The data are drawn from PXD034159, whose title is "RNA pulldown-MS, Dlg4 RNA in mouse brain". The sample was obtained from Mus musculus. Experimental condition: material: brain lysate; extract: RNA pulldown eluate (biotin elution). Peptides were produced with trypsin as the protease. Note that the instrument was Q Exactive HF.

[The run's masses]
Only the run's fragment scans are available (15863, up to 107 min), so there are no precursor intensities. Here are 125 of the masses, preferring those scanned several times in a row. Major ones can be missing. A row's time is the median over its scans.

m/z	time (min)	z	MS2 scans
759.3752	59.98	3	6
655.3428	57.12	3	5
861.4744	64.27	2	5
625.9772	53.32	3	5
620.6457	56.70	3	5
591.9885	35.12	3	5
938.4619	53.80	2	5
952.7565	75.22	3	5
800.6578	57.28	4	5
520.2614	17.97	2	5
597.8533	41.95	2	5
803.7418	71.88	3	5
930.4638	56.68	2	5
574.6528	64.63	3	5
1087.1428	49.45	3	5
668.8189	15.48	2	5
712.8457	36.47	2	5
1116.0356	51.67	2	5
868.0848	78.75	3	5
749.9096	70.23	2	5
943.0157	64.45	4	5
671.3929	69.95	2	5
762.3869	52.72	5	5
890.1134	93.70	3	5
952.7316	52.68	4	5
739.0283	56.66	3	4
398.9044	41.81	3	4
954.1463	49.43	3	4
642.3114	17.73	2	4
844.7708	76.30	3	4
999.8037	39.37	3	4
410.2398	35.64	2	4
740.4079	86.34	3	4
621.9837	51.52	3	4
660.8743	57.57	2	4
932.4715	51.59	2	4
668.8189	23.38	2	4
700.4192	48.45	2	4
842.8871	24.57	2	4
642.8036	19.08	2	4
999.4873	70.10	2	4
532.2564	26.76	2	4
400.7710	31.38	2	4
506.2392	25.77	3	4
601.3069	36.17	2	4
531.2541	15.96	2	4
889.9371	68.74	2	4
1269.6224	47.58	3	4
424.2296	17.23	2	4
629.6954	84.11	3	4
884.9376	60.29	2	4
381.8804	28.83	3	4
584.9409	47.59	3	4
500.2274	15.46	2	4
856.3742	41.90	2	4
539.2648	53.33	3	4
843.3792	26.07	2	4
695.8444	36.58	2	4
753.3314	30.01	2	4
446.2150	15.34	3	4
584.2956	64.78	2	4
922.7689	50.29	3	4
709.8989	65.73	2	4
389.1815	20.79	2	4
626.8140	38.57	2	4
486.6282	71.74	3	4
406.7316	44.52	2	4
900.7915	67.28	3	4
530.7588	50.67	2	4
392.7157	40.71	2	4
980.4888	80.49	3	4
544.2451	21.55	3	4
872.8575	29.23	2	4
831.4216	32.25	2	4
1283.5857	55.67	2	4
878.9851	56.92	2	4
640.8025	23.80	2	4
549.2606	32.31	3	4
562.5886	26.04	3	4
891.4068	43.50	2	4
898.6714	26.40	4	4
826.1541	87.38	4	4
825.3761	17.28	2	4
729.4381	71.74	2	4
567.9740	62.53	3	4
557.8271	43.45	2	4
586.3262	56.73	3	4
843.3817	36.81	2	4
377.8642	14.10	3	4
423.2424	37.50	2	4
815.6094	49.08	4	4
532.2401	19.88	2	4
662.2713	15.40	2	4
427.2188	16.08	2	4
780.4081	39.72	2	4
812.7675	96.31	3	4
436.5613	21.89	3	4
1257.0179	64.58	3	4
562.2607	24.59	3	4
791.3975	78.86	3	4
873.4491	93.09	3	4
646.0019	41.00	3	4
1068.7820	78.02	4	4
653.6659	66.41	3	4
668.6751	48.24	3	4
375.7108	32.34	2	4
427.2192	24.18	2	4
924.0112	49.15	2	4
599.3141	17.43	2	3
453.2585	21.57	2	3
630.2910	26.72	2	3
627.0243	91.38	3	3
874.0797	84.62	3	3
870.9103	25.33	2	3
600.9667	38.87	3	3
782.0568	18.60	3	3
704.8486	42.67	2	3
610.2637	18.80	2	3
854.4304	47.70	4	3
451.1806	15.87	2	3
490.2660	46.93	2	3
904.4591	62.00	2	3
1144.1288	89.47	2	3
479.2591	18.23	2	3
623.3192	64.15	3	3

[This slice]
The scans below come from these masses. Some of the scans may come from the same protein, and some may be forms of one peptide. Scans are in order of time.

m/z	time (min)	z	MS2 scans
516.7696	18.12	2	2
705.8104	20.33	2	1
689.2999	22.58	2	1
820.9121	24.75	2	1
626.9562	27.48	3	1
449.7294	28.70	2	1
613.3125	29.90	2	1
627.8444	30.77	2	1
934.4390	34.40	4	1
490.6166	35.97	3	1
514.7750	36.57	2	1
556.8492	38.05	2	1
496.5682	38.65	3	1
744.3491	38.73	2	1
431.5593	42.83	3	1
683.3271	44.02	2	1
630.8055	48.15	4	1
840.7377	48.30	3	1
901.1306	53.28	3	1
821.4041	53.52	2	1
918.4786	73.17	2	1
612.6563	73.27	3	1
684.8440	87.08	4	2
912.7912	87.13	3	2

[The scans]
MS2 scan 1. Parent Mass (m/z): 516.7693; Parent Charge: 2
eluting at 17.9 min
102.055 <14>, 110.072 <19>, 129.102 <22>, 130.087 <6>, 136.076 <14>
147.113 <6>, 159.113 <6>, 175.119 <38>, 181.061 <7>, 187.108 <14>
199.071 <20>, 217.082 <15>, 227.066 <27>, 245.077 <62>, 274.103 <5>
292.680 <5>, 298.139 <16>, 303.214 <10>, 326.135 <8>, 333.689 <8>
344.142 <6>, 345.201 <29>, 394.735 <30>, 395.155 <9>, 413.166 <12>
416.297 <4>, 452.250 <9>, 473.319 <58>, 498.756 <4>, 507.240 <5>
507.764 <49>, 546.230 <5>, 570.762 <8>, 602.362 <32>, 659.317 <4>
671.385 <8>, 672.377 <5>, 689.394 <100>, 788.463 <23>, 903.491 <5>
Leading candidate: EDVSEGLKR
Estimated confidence: confident, 99%
Other possibilities: none in contention
Fragment matches:
a1 102.055
int VS-CO 159.113
y1 175.119
int VS 187.108
a2 217.082
b2-H2O 227.066
b2 245.077
int SEG 274.103
y5-H2O++ 292.680
y2 303.214
b3-H2O 326.135
b3 344.142
y6++ 345.201
y7++ 394.735
b4-H2O 413.166
y3 416.297
y8++ 452.250
y4 473.319
parent-H2O++ 507.764
y5 602.362
y6-H2O 671.385
y6 689.394
y7 788.463
y8 903.491

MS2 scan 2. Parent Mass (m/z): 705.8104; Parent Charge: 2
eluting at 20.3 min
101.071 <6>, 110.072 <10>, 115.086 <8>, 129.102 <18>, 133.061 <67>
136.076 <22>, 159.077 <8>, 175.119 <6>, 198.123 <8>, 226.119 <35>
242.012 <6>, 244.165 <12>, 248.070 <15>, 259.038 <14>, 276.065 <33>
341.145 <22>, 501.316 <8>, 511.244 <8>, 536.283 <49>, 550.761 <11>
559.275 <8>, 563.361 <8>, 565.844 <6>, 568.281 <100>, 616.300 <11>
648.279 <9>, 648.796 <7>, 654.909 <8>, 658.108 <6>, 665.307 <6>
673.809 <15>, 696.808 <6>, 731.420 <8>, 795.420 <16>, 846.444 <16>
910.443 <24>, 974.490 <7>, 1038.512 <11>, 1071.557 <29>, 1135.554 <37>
Leading candidate: DC[+57.0215]PQDFM[+15.9949]TRPK
Estimated confidence: confident, 99%
Other possibilities: none in contention
Fragment matches:
imm(Q) 101.071
y1-H2O 129.102
y2 244.165
a2 248.070
b2 276.065
int PQD 341.145
y4 501.316
y8-NH3++ 511.244
y9-CH4SO++ 536.283
y9-H2O++ 559.275
y9++ 568.281
parent-CH4SO++ 673.809
parent-H2O++ 696.808
y6-CH4SO 731.420
y6 795.420
y7-CH4SO 846.444
y7 910.443
y8 1038.512
y9-CH4SO 1071.557
y9 1135.554

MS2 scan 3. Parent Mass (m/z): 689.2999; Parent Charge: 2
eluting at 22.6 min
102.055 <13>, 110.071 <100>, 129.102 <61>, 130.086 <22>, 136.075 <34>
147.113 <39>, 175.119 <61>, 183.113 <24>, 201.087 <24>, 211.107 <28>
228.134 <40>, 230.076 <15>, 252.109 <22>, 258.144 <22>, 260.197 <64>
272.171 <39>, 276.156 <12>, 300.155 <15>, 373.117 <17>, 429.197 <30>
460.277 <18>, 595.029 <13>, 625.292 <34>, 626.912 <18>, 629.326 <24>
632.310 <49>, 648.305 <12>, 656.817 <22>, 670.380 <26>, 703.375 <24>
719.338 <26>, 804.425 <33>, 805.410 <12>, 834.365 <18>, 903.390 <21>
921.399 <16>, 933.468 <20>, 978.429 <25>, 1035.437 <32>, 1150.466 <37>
Leading candidate: LNN[+0.9840]GGSDSPC[+57.0215]DLK
Estimated confidence: confident, 99%
Other possibilities: none in contention
Fragment matches:
y1-H2O 129.102
y1-NH3 130.086
y1 147.113
b2-NH3 211.107
b2 228.134
int N[+0.9840]GG 230.076
y2 260.197
int PC[+57.0215]D 373.117
y5 632.310
y6 719.338
y7 834.365
y8-H2O 903.390
y8 921.399
y10 1035.437
y11 1150.466

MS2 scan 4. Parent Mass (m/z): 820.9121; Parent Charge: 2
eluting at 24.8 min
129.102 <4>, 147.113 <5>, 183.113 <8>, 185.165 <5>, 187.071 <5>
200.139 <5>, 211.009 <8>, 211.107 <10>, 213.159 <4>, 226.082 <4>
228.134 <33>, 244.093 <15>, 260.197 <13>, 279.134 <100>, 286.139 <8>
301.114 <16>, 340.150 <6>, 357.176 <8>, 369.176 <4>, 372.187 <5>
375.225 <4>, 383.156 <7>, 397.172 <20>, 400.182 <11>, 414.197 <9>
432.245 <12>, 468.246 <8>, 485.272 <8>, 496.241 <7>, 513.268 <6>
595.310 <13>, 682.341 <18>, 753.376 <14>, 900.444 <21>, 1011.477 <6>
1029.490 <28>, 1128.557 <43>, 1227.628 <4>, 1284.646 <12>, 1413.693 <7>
Leading candidate: LNEGVVEFASYGDLK
Estimated confidence: confident, 99%
Other possibilities: none in contention
Fragment matches:
y1-H2O 129.102
y1 147.113
int EG 187.071
a2 200.139
b2-NH3 211.107
int NE-H2O 226.082
b2 228.134
int NE 244.093
y2 260.197
int EGV 286.139
int NEG 301.114
b3-NH3 340.150
b3 357.176
y3 375.225
b4-NH3 397.172
int NEGV 400.182
b4 414.197
y4 432.245
a5 485.272
b5-NH3 496.241
b5 513.268
y5 595.310
y6 682.341
y7 753.376
y8 900.444
y9-H2O 1011.477
y9 1029.490
y10 1128.557
y11 1227.628
y12 1284.646
y13 1413.693

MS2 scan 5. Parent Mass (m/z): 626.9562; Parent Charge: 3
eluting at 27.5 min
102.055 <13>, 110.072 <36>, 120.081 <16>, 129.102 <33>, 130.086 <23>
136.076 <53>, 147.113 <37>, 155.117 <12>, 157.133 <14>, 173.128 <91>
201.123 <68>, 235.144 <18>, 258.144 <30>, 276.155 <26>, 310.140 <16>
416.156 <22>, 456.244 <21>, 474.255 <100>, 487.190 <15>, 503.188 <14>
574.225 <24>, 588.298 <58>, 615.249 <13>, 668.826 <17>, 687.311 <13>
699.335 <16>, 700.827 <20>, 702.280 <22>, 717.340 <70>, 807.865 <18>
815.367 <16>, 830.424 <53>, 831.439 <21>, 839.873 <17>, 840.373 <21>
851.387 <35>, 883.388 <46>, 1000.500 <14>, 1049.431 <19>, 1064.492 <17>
Leading candidate: LSYDHAQSM[+15.9949]IENPTEK
Estimated confidence: confident, 99%
Other possibilities: none in contention
Fragment matches:
imm(E) 102.055
imm(H) 110.072
y1-H2O 129.102
y1-NH3 130.086
imm(Y) 136.076
y1 147.113
a2 173.128
b2 201.123
y2-H2O 258.144
y2 276.155
int YDH 416.156
y4-H2O 456.244
y4 474.255
int YDHA 487.190
int SYDH 503.188
y5 588.298
y12-CH4SO++ 668.826
b6 687.311
y6-H2O 699.335
y12++ 700.827
y6 717.340
b7 815.367
y7 830.424
y14++ 839.873
y14++ 13C 840.373
y15-CH4SO++ 851.387
y15++ 883.388
y9-CH4SO 1000.500
b9 1049.431
y9 1064.492

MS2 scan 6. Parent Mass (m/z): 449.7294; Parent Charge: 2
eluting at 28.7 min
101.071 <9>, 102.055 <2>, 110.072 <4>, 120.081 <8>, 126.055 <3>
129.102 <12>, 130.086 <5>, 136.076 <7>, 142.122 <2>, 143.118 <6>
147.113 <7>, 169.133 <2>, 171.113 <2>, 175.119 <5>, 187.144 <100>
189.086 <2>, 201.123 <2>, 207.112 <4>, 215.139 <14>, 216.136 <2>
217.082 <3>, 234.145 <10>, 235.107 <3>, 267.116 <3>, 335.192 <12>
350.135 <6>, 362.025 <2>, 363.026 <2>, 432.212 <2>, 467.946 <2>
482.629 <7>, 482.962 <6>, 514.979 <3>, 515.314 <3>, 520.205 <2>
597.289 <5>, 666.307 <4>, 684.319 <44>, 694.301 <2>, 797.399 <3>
Leading candidate: TLSFDTSK
Estimated confidence: confident, 99%
Other possibilities: none in contention
Fragment matches:
imm(F) 120.081
y1-H2O 129.102
y1-NH3 130.086
y1 147.113
a2 187.144
int TS 189.086
int LS 201.123
int SF-CO 207.112
b2 215.139
y2-H2O 216.136
int DT 217.082
y2 234.145
int SF 235.107
y3 335.192
int SFD 350.135
y4-H2O 432.212
y5 597.289
y6-H2O 666.307
y6 684.319
y7 797.399

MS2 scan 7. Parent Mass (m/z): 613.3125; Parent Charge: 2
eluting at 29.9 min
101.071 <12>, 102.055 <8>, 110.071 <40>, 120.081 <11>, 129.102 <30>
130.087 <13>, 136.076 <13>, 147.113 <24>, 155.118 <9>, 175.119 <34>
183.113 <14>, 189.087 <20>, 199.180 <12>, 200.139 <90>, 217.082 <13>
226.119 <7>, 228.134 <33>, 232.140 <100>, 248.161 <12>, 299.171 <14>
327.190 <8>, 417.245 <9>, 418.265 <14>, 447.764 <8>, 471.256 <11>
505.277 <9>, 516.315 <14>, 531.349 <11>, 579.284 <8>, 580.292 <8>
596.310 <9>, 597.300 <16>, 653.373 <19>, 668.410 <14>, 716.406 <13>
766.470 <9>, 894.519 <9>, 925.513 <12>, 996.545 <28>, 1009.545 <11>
Leading candidate: SEDGALHVIER
Estimated confidence: confident, 99%
Other possibilities: none in contention
Fragment matches:
imm(E) 102.055
imm(H) 110.071
y1 175.119
a2 189.087
b2 217.082
y5++ 327.190
y3 417.245
y8++ 447.764
y9++ 505.277
y4 516.315
y5 653.373
y8 894.519
y9 1009.545

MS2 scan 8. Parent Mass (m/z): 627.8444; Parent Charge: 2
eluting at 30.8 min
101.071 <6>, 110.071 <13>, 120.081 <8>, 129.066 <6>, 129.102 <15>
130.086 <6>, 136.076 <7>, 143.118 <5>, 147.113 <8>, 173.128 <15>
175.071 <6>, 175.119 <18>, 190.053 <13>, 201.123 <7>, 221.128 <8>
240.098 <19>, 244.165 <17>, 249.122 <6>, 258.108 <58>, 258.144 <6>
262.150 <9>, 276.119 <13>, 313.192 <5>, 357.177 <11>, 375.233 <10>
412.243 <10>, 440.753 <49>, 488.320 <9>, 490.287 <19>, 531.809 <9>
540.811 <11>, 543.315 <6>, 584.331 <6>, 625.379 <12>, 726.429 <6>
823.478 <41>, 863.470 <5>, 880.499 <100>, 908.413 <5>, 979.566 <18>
Leading candidate: SSTVGPTHLLSR
Estimated confidence: confident, 99%
Other possibilities: none in contention
Fragment matches:
imm(H) 110.071
int TV-CO 173.128
b2 175.071
y1 175.119
int TV 201.123
b3-H2O 258.108
int TVG 258.144
y2 262.150
b3 276.119
b4-H2O 357.177
y3 375.233
y7++ 412.243
y8++ 440.753
y4 488.320
y9++ 490.287
y10-H2O++ 531.809
y10++ 540.811
y11++ 584.331
y5 625.379
y6 726.429
y7 823.478
y8-NH3 863.470
y8 880.499
y9 979.566

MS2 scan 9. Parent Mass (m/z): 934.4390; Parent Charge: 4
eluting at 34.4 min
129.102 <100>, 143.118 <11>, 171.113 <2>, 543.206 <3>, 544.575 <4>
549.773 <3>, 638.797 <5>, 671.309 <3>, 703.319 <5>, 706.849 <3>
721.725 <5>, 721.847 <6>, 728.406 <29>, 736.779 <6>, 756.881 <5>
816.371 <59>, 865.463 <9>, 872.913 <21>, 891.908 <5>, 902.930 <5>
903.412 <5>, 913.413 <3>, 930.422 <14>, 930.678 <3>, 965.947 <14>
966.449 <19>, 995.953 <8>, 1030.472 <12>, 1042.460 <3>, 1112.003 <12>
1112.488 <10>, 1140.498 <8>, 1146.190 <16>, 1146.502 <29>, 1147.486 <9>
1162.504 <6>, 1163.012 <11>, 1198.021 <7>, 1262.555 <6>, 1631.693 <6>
Leading candidate: AVKPESNDKEIEATYEADIPEEGC[+57.0215]GHHPLQQSR
Estimated confidence: confident, 99%
Other possibilities: none in contention
Fragment matches:
a2 143.118
b2 171.113
int PESND 543.206
y14+++ 544.575
b10++ 549.773
y11++ 638.797
y12++ 703.319
y6 728.406
b14++ 756.881
y14++ 816.371
y7 865.463
y15++ 872.913
y31++++ 891.908
b16++ 902.930
y16++ 930.422
y17++ 965.947
y17++ 13C 966.449
b18++ 995.953
y18++ 1030.472
y19++ 1112.003
y30+++ 1146.190
y20++ 1162.504
y20++ 13C 1163.012
y21++ 1198.021
y22++ 1262.555

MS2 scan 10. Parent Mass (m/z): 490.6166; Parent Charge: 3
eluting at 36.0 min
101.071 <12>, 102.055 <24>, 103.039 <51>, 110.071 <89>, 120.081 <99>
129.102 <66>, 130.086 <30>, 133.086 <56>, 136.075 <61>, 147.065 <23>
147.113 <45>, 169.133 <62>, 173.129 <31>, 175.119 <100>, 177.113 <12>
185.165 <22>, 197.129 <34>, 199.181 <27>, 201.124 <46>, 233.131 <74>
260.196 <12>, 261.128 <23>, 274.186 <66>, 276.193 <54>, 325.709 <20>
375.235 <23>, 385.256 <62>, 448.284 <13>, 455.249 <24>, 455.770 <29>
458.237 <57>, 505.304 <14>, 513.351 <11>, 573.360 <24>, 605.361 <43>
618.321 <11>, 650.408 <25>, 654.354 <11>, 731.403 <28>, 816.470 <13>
Leading candidate: M[+15.9949]LSLVLM[+15.9949]HKPLR
Estimated confidence: confident, 99%
Other possibilities: none in contention
Fragment matches:
imm(H) 110.071
y1 175.119
b2-CH4SO 197.129
a2 233.131
b2 261.128
y5++ 325.709
y3 385.256
y7++ 455.770
y8++ 505.304
y4 513.351
y10-CH4SO++ 573.360
y10++ 605.361
y5 650.408

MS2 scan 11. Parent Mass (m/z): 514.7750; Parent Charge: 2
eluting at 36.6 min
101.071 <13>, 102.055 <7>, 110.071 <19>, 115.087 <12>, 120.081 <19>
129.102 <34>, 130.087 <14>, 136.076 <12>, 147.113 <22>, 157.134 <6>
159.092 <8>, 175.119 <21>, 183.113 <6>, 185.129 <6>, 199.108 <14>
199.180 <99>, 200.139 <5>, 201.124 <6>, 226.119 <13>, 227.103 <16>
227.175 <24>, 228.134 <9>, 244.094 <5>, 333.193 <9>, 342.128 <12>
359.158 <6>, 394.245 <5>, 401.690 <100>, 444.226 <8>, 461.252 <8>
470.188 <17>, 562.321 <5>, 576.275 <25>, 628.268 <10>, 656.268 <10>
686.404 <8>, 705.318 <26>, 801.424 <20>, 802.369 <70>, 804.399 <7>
Leading candidate: LLPEDQWK
Estimated confidence: confident, 99%
Other possibilities: none in contention
Fragment matches:
imm(Q) 101.071
imm(E) 102.055
y1-H2O 129.102
y1-NH3 130.087
y1 147.113
imm(W) 159.092
int PE-CO 199.108
a2 199.180
int PE 227.103
b2 227.175
int DQ 244.094
y2 333.193
int PED 342.128
y6++ 401.690
y3-NH3 444.226
y3 461.252
int PEDQ 470.188
y4 576.275
int PEDQW 656.268
y5 705.318
y6 802.369

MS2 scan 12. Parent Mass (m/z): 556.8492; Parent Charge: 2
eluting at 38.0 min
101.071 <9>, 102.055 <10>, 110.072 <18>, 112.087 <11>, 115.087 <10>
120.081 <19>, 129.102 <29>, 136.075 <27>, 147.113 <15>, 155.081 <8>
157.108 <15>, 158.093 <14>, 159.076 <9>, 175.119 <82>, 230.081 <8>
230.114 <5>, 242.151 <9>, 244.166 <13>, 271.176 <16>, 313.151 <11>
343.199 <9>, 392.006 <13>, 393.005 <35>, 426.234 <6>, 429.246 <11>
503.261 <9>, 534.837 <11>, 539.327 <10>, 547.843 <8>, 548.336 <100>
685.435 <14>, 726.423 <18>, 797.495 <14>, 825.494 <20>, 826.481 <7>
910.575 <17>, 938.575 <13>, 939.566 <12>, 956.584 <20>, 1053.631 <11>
Leading candidate: RGTLIQGVLR
Estimated confidence: confident, 99%
Other possibilities: none in contention
Fragment matches:
imm(Q) 101.071
imm(R-NH3) 112.087
y1-H2O 157.108
y1-NH3 158.093
int GT 159.076
y1 175.119
int IQ 242.151
b5++ 271.176
parent-H2O++ 547.843
parent-NH3++ 548.336
y6 685.435
b7 726.423
a8 797.495
b8 825.494
b9 938.575
y9-NH3 939.566
y9 956.584

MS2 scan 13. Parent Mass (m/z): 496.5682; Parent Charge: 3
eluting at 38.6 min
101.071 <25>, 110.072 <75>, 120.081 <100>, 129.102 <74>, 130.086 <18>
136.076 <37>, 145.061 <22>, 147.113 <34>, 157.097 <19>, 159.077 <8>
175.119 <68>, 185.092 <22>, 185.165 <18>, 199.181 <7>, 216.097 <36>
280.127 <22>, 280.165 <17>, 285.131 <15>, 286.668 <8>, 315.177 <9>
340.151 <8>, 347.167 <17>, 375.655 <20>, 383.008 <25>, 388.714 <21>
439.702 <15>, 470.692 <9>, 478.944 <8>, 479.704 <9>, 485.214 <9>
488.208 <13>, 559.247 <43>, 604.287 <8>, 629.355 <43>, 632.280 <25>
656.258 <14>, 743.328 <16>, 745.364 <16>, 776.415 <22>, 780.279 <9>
Leading candidate: FHEAFIPSPDGDR
Estimated confidence: confident, 99%
Other possibilities: none in contention
Fragment matches:
imm(H) 110.072
imm(F) 120.081
int PS-CO 157.097
y1 175.119
int PS 185.092
y5++ 280.127
b2 285.131
y3 347.167
b4 485.214
y5 559.247
a5 604.287
b5 632.280
y7 743.328
b6 745.364

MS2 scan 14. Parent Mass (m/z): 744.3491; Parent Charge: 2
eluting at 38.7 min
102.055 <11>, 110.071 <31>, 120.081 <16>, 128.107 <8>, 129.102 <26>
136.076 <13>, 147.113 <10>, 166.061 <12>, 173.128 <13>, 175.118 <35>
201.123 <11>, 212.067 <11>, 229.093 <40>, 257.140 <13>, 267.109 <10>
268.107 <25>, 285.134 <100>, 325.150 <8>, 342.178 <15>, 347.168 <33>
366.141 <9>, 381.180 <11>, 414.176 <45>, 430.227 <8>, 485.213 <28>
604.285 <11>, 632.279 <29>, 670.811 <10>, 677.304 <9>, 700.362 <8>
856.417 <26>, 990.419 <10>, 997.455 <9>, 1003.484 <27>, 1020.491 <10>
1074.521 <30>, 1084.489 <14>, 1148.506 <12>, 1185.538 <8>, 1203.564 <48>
Same neutral mass as scan 13, in a different charge state and at about the same time. Recurring here: scan 13's b2, b4, b5, y1 and y3.
Leading candidate: FHEAFIPSPDGDR
Estimated confidence: confident, 99%
Other possibilities: none in contention
Fragment matches:
imm(E) 102.055
imm(H) 110.071
imm(F) 120.081
y1 175.118
a2 257.140
int HE 267.109
b2 285.134
y3 347.168
b3 414.176
b4 485.213
a5 604.285
b5 632.279
y12++ 670.811
y8 856.417
y9 1003.484
y10 1074.521
y11-H2O 1185.538
y11 1203.564

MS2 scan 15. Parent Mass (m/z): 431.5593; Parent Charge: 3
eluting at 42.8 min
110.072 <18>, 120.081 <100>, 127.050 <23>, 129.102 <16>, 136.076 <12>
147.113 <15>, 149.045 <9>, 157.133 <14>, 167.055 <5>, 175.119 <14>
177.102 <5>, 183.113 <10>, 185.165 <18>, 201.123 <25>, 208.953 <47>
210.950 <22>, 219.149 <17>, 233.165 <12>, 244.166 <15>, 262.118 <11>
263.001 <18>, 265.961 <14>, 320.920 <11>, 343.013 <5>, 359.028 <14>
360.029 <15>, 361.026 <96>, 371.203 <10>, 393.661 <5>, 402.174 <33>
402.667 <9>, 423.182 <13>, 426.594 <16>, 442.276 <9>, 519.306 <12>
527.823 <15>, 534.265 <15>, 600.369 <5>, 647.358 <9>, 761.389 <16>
Leading candidate: GDIVFNIYHSK
Estimated confidence: confident, 99%
Other possibilities: none in contention
Fragment matches:
imm(H) 110.072
imm(F) 120.081
y1-H2O 129.102
imm(Y) 136.076
y1 147.113
y3-H2O++ 177.102
y3 371.203
y4 534.265
y5 647.358
y6 761.389

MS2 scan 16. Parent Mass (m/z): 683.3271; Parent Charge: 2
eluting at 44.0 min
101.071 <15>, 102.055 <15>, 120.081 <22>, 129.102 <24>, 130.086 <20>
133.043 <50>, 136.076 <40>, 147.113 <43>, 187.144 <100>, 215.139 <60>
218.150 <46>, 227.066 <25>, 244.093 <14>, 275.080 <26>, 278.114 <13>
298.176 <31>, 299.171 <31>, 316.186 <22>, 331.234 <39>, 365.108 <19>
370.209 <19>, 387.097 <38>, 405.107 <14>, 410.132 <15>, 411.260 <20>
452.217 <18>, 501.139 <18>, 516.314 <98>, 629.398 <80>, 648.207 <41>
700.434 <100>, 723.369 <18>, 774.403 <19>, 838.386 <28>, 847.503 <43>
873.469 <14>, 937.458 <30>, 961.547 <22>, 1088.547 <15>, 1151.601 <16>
Leading candidate: EDC[+57.0215]NFALGQLAK
Estimated confidence: confident, 99%
Other possibilities: none in contention
Fragment matches:
imm(Q) 101.071
a1 102.055
imm(F) 120.081
y1-H2O 129.102
y1-NH3 130.086
imm(C(cam)) 133.043
y1 147.113
y2 218.150
b2-H2O 227.066
int C[+57.0215]N 275.080
int LGQ 299.171
y3 331.234
int ALGQ 370.209
b3-H2O 387.097
b3 405.107
b4-H2O 501.139
y5 516.314
y6 629.398
b5-H2O 648.207
y7 700.434
y8 847.503
y9 961.547

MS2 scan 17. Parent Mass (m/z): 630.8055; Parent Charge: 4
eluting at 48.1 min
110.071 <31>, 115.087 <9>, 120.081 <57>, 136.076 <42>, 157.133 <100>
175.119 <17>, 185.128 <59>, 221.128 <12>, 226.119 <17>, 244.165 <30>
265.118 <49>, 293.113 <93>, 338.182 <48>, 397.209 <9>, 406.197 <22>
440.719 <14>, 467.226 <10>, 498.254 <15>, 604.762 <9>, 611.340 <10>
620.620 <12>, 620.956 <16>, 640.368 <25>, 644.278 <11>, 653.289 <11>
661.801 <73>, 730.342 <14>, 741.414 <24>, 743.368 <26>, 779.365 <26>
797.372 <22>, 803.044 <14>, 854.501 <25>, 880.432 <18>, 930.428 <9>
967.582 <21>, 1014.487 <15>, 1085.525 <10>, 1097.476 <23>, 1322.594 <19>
Leading candidate: LAFTLDHETGLPQGC[+57.0215]HIYEYR
Estimated confidence: confident, 99%
Other possibilities: none in contention
Fragment matches:
imm(H) 110.071
imm(F) 120.081
imm(Y) 136.076
a2 157.133
y1 175.119
b2 185.128
int PQ 226.119
int YE-CO 265.118
int YE 293.113
y2 338.182
int IYE 406.197
y6++ 440.719
y3 467.226
y9-NH3++ 604.762
y15+++ 620.620
y15+++ 13C 620.956
y10-NH3++ 653.289
y10++ 661.801
y18+++ 730.342
y5 743.368
y19+++ 779.365
y13++ 797.372
y20+++ 803.044
y6 880.432
y15++ 930.428
b10 1085.525
y8 1097.476
y10 1322.594

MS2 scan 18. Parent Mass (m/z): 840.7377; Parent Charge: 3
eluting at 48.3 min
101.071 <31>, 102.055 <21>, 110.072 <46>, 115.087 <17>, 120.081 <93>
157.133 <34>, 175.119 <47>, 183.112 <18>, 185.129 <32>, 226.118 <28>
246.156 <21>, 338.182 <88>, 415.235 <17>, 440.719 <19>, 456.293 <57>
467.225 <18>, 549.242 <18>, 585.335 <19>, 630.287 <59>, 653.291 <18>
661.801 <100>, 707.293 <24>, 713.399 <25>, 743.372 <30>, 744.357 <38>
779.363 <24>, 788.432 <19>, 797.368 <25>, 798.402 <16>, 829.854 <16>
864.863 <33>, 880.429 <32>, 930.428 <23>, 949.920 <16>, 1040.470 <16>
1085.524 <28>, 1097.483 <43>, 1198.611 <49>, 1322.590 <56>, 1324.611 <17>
The same neutral mass as scan 17, at another charge and at about the same time. Shared peaks include scan 17's y5, y6, y6++, y8, y10, y10++, y15++ and y19+++.
Leading candidate: LAFTLDHETGLPQGC[+57.0215]HIYEYR
Estimated confidence: confident, 99%
Other possibilities: none in contention
Fragment matches:
imm(Q) 101.071
imm(E) 102.055
imm(H) 110.072
imm(F) 120.081
a2 157.133
y1 175.119
b2 185.129
int PQ 226.118
y2 338.182
b4-H2O 415.235
y6++ 440.719
y3 467.225
y8++ 549.242
y4 630.287
y10-NH3++ 653.291
y10++ 661.801
y5 743.372
y19+++ 779.363
y6 880.429
y15++ 930.428
y7 1040.470
b10 1085.524
y8 1097.483
b11 1198.611
y10 1322.590

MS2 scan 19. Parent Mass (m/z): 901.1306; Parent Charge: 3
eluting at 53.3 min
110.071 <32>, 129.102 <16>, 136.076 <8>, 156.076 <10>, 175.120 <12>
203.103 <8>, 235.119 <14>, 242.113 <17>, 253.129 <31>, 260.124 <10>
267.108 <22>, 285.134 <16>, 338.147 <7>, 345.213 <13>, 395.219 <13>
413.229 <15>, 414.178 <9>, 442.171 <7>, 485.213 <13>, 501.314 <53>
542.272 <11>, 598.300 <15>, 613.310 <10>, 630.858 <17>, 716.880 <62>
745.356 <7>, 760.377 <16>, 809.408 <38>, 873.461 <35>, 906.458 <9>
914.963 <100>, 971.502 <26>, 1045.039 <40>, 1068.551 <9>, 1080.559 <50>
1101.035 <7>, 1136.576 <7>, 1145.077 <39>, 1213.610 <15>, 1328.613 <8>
Leading candidate: KFHEAFIPSPDGDRDIFIDGVVAR
Estimated confidence: probable, 90%
Other possibilities: none in contention
Fragment matches:
imm(H) 110.071
y1 175.120
int HE 267.108
int FH 285.134
int HEA 338.147
b3-H2O 395.219
b3 413.229
int FHE 414.178
int FHEA 485.213
y5 501.314
b4 542.272
b5 613.310
y11++ 630.858
y13++ 716.880
b6 760.377
y22+++ 809.408
b7 873.461
y17++ 914.963
y18++ 971.502
y19++ 1045.039
y20++ 1080.559
b19++ 1101.035
y21++ 1145.077
y22++ 1213.610

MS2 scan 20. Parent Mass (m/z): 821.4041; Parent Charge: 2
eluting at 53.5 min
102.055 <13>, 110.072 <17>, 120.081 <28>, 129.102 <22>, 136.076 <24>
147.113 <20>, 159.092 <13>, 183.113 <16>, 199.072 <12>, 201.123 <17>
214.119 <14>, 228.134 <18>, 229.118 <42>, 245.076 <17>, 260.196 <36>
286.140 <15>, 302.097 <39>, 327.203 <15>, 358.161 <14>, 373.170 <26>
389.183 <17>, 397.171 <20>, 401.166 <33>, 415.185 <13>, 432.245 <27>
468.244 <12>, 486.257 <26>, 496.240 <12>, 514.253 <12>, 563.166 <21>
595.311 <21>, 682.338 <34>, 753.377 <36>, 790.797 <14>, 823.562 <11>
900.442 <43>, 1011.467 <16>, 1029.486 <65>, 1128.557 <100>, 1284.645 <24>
Against scan 4, this peptide measures about 0.98 Da heavier. Recurring here: scan 4's y4, y5, y6, y7, y8, y9, y10 and y12. Shifted by that mass: scan 4's b2 to 229.118, b3 to 358.161, b4 to 415.185, b5 to 514.253.
Leading candidate: LN[+0.9840]EGVVEFASYGDLK
Estimated confidence: confident, 98%
Other possibilities: none in contention
Fragment matches:
imm(E) 102.055
imm(F) 120.081
y1-H2O 129.102
imm(Y) 136.076
y1 147.113
a2 201.123
b2 229.118
int N[+0.9840]E 245.076
y2 260.196
int EGV 286.140
int N[+0.9840]EG 302.097
b3 358.161
b4-H2O 397.171
int N[+0.9840]EGV 401.166
b4 415.185
y4 432.245
a5 486.257
b5-H2O 496.240
b5 514.253
y5 595.311
y6 682.338
y7 753.377
y8 900.442
y9-H2O 1011.467
y9 1029.486
y10 1128.557
y12 1284.645

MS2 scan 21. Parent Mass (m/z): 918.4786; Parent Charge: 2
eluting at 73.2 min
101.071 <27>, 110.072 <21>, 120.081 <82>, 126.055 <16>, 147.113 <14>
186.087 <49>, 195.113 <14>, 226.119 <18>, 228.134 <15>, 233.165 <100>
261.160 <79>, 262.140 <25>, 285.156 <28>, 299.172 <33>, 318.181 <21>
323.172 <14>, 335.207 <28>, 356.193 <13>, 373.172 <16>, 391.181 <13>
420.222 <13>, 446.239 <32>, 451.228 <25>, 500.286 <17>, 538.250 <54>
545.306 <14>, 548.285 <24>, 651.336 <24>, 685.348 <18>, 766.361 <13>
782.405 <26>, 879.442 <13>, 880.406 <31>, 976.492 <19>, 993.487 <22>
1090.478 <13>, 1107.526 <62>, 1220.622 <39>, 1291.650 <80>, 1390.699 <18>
Leading candidate: FLGQVAINLNDIFEDK
Estimated confidence: confident, 99%
Other possibilities: none in contention
Fragment matches:
imm(Q) 101.071
imm(F) 120.081
y1 147.113
int GQ 186.087
int QV 228.134
a2 233.165
b2 261.160
y2 262.140
int GQV 285.156
int LGQ 299.172
b3 318.181
int GQVA 356.193
y3-H2O 373.172
y3 391.181
b4 446.239
y4 538.250
b5 545.306
y5 651.336
y6 766.361
y7 880.406
y8 993.487
y9 1107.526
y10 1220.622
y11 1291.650

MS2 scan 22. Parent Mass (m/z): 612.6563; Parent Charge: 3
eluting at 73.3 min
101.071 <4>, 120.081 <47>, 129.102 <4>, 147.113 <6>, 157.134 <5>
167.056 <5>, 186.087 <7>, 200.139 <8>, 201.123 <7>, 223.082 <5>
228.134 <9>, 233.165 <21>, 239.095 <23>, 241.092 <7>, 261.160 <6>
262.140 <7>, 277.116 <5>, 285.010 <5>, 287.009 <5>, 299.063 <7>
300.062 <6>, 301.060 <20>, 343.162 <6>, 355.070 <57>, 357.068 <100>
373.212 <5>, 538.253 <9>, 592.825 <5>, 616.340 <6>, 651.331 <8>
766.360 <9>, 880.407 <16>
Same neutral mass as scan 21, in a different charge state and at about the same time. Recurring here: scan 21's b2, y1, y2, y4, y5, y6 and y7.
Leading candidate: FLGQVAINLNDIFEDK
Estimated confidence: confident, 99%
Other possibilities: none in contention
Fragment matches:
imm(Q) 101.071
imm(F) 120.081
y1-H2O 129.102
y1 147.113
a2 233.165
b2 261.160
y2 262.140
int LND 343.162
y4 538.253
b6 616.340
y5 651.331
y6 766.360
y7 880.407

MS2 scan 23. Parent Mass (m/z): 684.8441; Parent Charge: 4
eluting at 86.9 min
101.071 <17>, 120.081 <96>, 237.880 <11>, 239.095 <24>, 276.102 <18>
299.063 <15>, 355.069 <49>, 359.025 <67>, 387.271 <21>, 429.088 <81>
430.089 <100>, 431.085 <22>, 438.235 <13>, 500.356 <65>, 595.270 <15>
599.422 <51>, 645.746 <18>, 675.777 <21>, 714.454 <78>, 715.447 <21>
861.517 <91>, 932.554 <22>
Leading candidate: ESGPLESEAM[+15.9949]VM[+15.9949]GVLNQAFDVLVLR
Estimated confidence: probable, 90%
Other possibilities: none in contention
Fragment matches:
imm(Q) 101.071
imm(F) 120.081
y3 387.271
y4 500.356
b6-H2O 595.270
y5 599.422
y6 714.454
y7 861.517
y8 932.554

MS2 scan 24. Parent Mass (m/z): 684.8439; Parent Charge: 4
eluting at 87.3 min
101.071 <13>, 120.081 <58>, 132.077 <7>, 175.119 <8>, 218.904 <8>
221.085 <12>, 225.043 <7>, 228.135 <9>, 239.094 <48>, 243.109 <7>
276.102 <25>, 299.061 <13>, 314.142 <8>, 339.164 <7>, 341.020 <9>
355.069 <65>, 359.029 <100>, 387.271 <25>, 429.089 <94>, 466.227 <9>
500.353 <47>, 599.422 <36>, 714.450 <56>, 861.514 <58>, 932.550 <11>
The same precursor as scan 23 and at about the same time. The peaks in common include that scan's y3, y4, y5, y6, y7 and y8.
Leading candidate: ESGPLESEAM[+15.9949]VM[+15.9949]GVLNQAFDVLVLR
Estimated confidence: probable, 90%
Other possibilities: none in contention
Fragment matches:
imm(Q) 101.071
imm(F) 120.081
y1 175.119
int LN 228.135
int NQ 243.109
y3 387.271
b5-H2O 466.227
y4 500.353
y5 599.422
y6 714.450
y7 861.514
y8 932.550

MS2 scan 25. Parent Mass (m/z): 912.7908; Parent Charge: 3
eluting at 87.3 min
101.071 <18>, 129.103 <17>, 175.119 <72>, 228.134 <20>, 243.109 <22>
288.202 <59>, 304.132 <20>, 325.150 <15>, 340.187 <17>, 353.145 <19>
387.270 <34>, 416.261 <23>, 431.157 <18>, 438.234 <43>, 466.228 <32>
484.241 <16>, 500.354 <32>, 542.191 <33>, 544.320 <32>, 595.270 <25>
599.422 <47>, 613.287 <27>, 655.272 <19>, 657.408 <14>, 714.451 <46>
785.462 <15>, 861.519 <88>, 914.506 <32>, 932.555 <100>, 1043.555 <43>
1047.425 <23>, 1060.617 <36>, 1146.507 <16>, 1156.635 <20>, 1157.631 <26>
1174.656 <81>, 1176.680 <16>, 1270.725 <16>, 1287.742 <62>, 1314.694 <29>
Same neutral mass as scan 23, at another charge and at about the same time. Recurring here: that scan's y3, y4, y5, y6, y7 and y8.
Leading candidate: ESGPLESEAM[+15.9949]VM[+15.9949]GVLNQAFDVLVLR
Estimated confidence: confident, 99%
Other possibilities: none in contention
Fragment matches:
imm(Q) 101.071
y1 175.119
int LN 228.134
int NQ 243.109
y2 288.202
int VM[+15.9949]G 304.132
int PLE 340.187
b4-H2O 353.145
y3 387.270
b5-H2O 466.228
b5 484.241
y4 500.354
b6-H2O 595.270
y5 599.422
b6 613.287
y6 714.451
y7 861.519
y8 932.555
b10 1047.425
y9 1060.617
b11 1146.507
y10-H2O 1156.635
y10-NH3 1157.631
y10 1174.656
y11-NH3 1270.725
y11 1287.742

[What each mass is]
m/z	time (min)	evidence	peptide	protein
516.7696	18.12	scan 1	EDVSEGLKR	Dis3l2
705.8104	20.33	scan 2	DC[+57.0215]PQDFM[+15.9949]TRPK	Dis3l2
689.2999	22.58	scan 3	LNN[+0.9840]GGSDSPC[+57.0215]DLK	Rab11fip2
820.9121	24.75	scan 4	LNEGVVEFASYGDLK	Srsf5
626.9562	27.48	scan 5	LSYDHAQSM[+15.9949]IENPTEK	Dis3l2
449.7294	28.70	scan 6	TLSFDTSK	Rab11fip2
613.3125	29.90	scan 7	SEDGALHVIER	Sec14l1
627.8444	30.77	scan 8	SSTVGPTHLLSR	Rab11fip2
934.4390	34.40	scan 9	AVKPESNDKEIEATYEADIPEEGC[+57.0215]GHHPLQQSR	Dis3l2
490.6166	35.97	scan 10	M[+15.9949]LSLVLM[+15.9949]HKPLR	Mtor
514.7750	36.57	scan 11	LLPEDQWK	Dis3l2
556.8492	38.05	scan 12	RGTLIQGVLR	Dis3l2
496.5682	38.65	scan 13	FHEAFIPSPDGDR	Dis3l2
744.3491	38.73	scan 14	FHEAFIPSPDGDR	Dis3l2
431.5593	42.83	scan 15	GDIVFNIYHSK	Sec14l1
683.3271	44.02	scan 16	EDC[+57.0215]NFALGQLAK	Dis3l2
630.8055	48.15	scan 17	LAFTLDHETGLPQGC[+57.0215]HIYEYR	Dis3l2
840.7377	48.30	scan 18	LAFTLDHETGLPQGC[+57.0215]HIYEYR	Dis3l2
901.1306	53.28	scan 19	KFHEAFIPSPDGDRDIFIDGVVAR	Dis3l2
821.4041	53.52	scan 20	LN[+0.9840]EGVVEFASYGDLK	Srsf5
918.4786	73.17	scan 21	FLGQVAINLNDIFEDK	Rab11fip2
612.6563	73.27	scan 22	FLGQVAINLNDIFEDK	Rab11fip2
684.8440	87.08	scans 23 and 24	ESGPLESEAM[+15.9949]VM[+15.9949]GVLNQAFDVLVLR	Dis3l2
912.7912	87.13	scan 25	ESGPLESEAM[+15.9949]VM[+15.9949]GVLNQAFDVLVLR	Dis3l2

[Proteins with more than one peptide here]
- Scans 1, 2, 5, 9, 11, 12, 13, 14, 16, 17, 18, 19, 23, 24 and 25: 11 peptides of DIS3-like exonuclease 2 (Dis3l2, Q8CI75). These scans cover residues 57-74, 79-102, 115-155, 282-292, 308-319, 490-505, 554-574 and 762-786 of its 870 residues.
- Scans 3, 6, 8, 21 and 22: 4 peptides of Rab11 family-interacting protein 2 (Rab11fip2, G3XA57). These scans cover residues 97-112, 243-254, 275-282 and 375-387 of its 512 residues.
- Scans 7 and 15: 2 peptides of SEC14-like protein 1 (Sec14l1, A8Y5H7). These scans cover residues 47-57 and 558-568 of its 715 residues.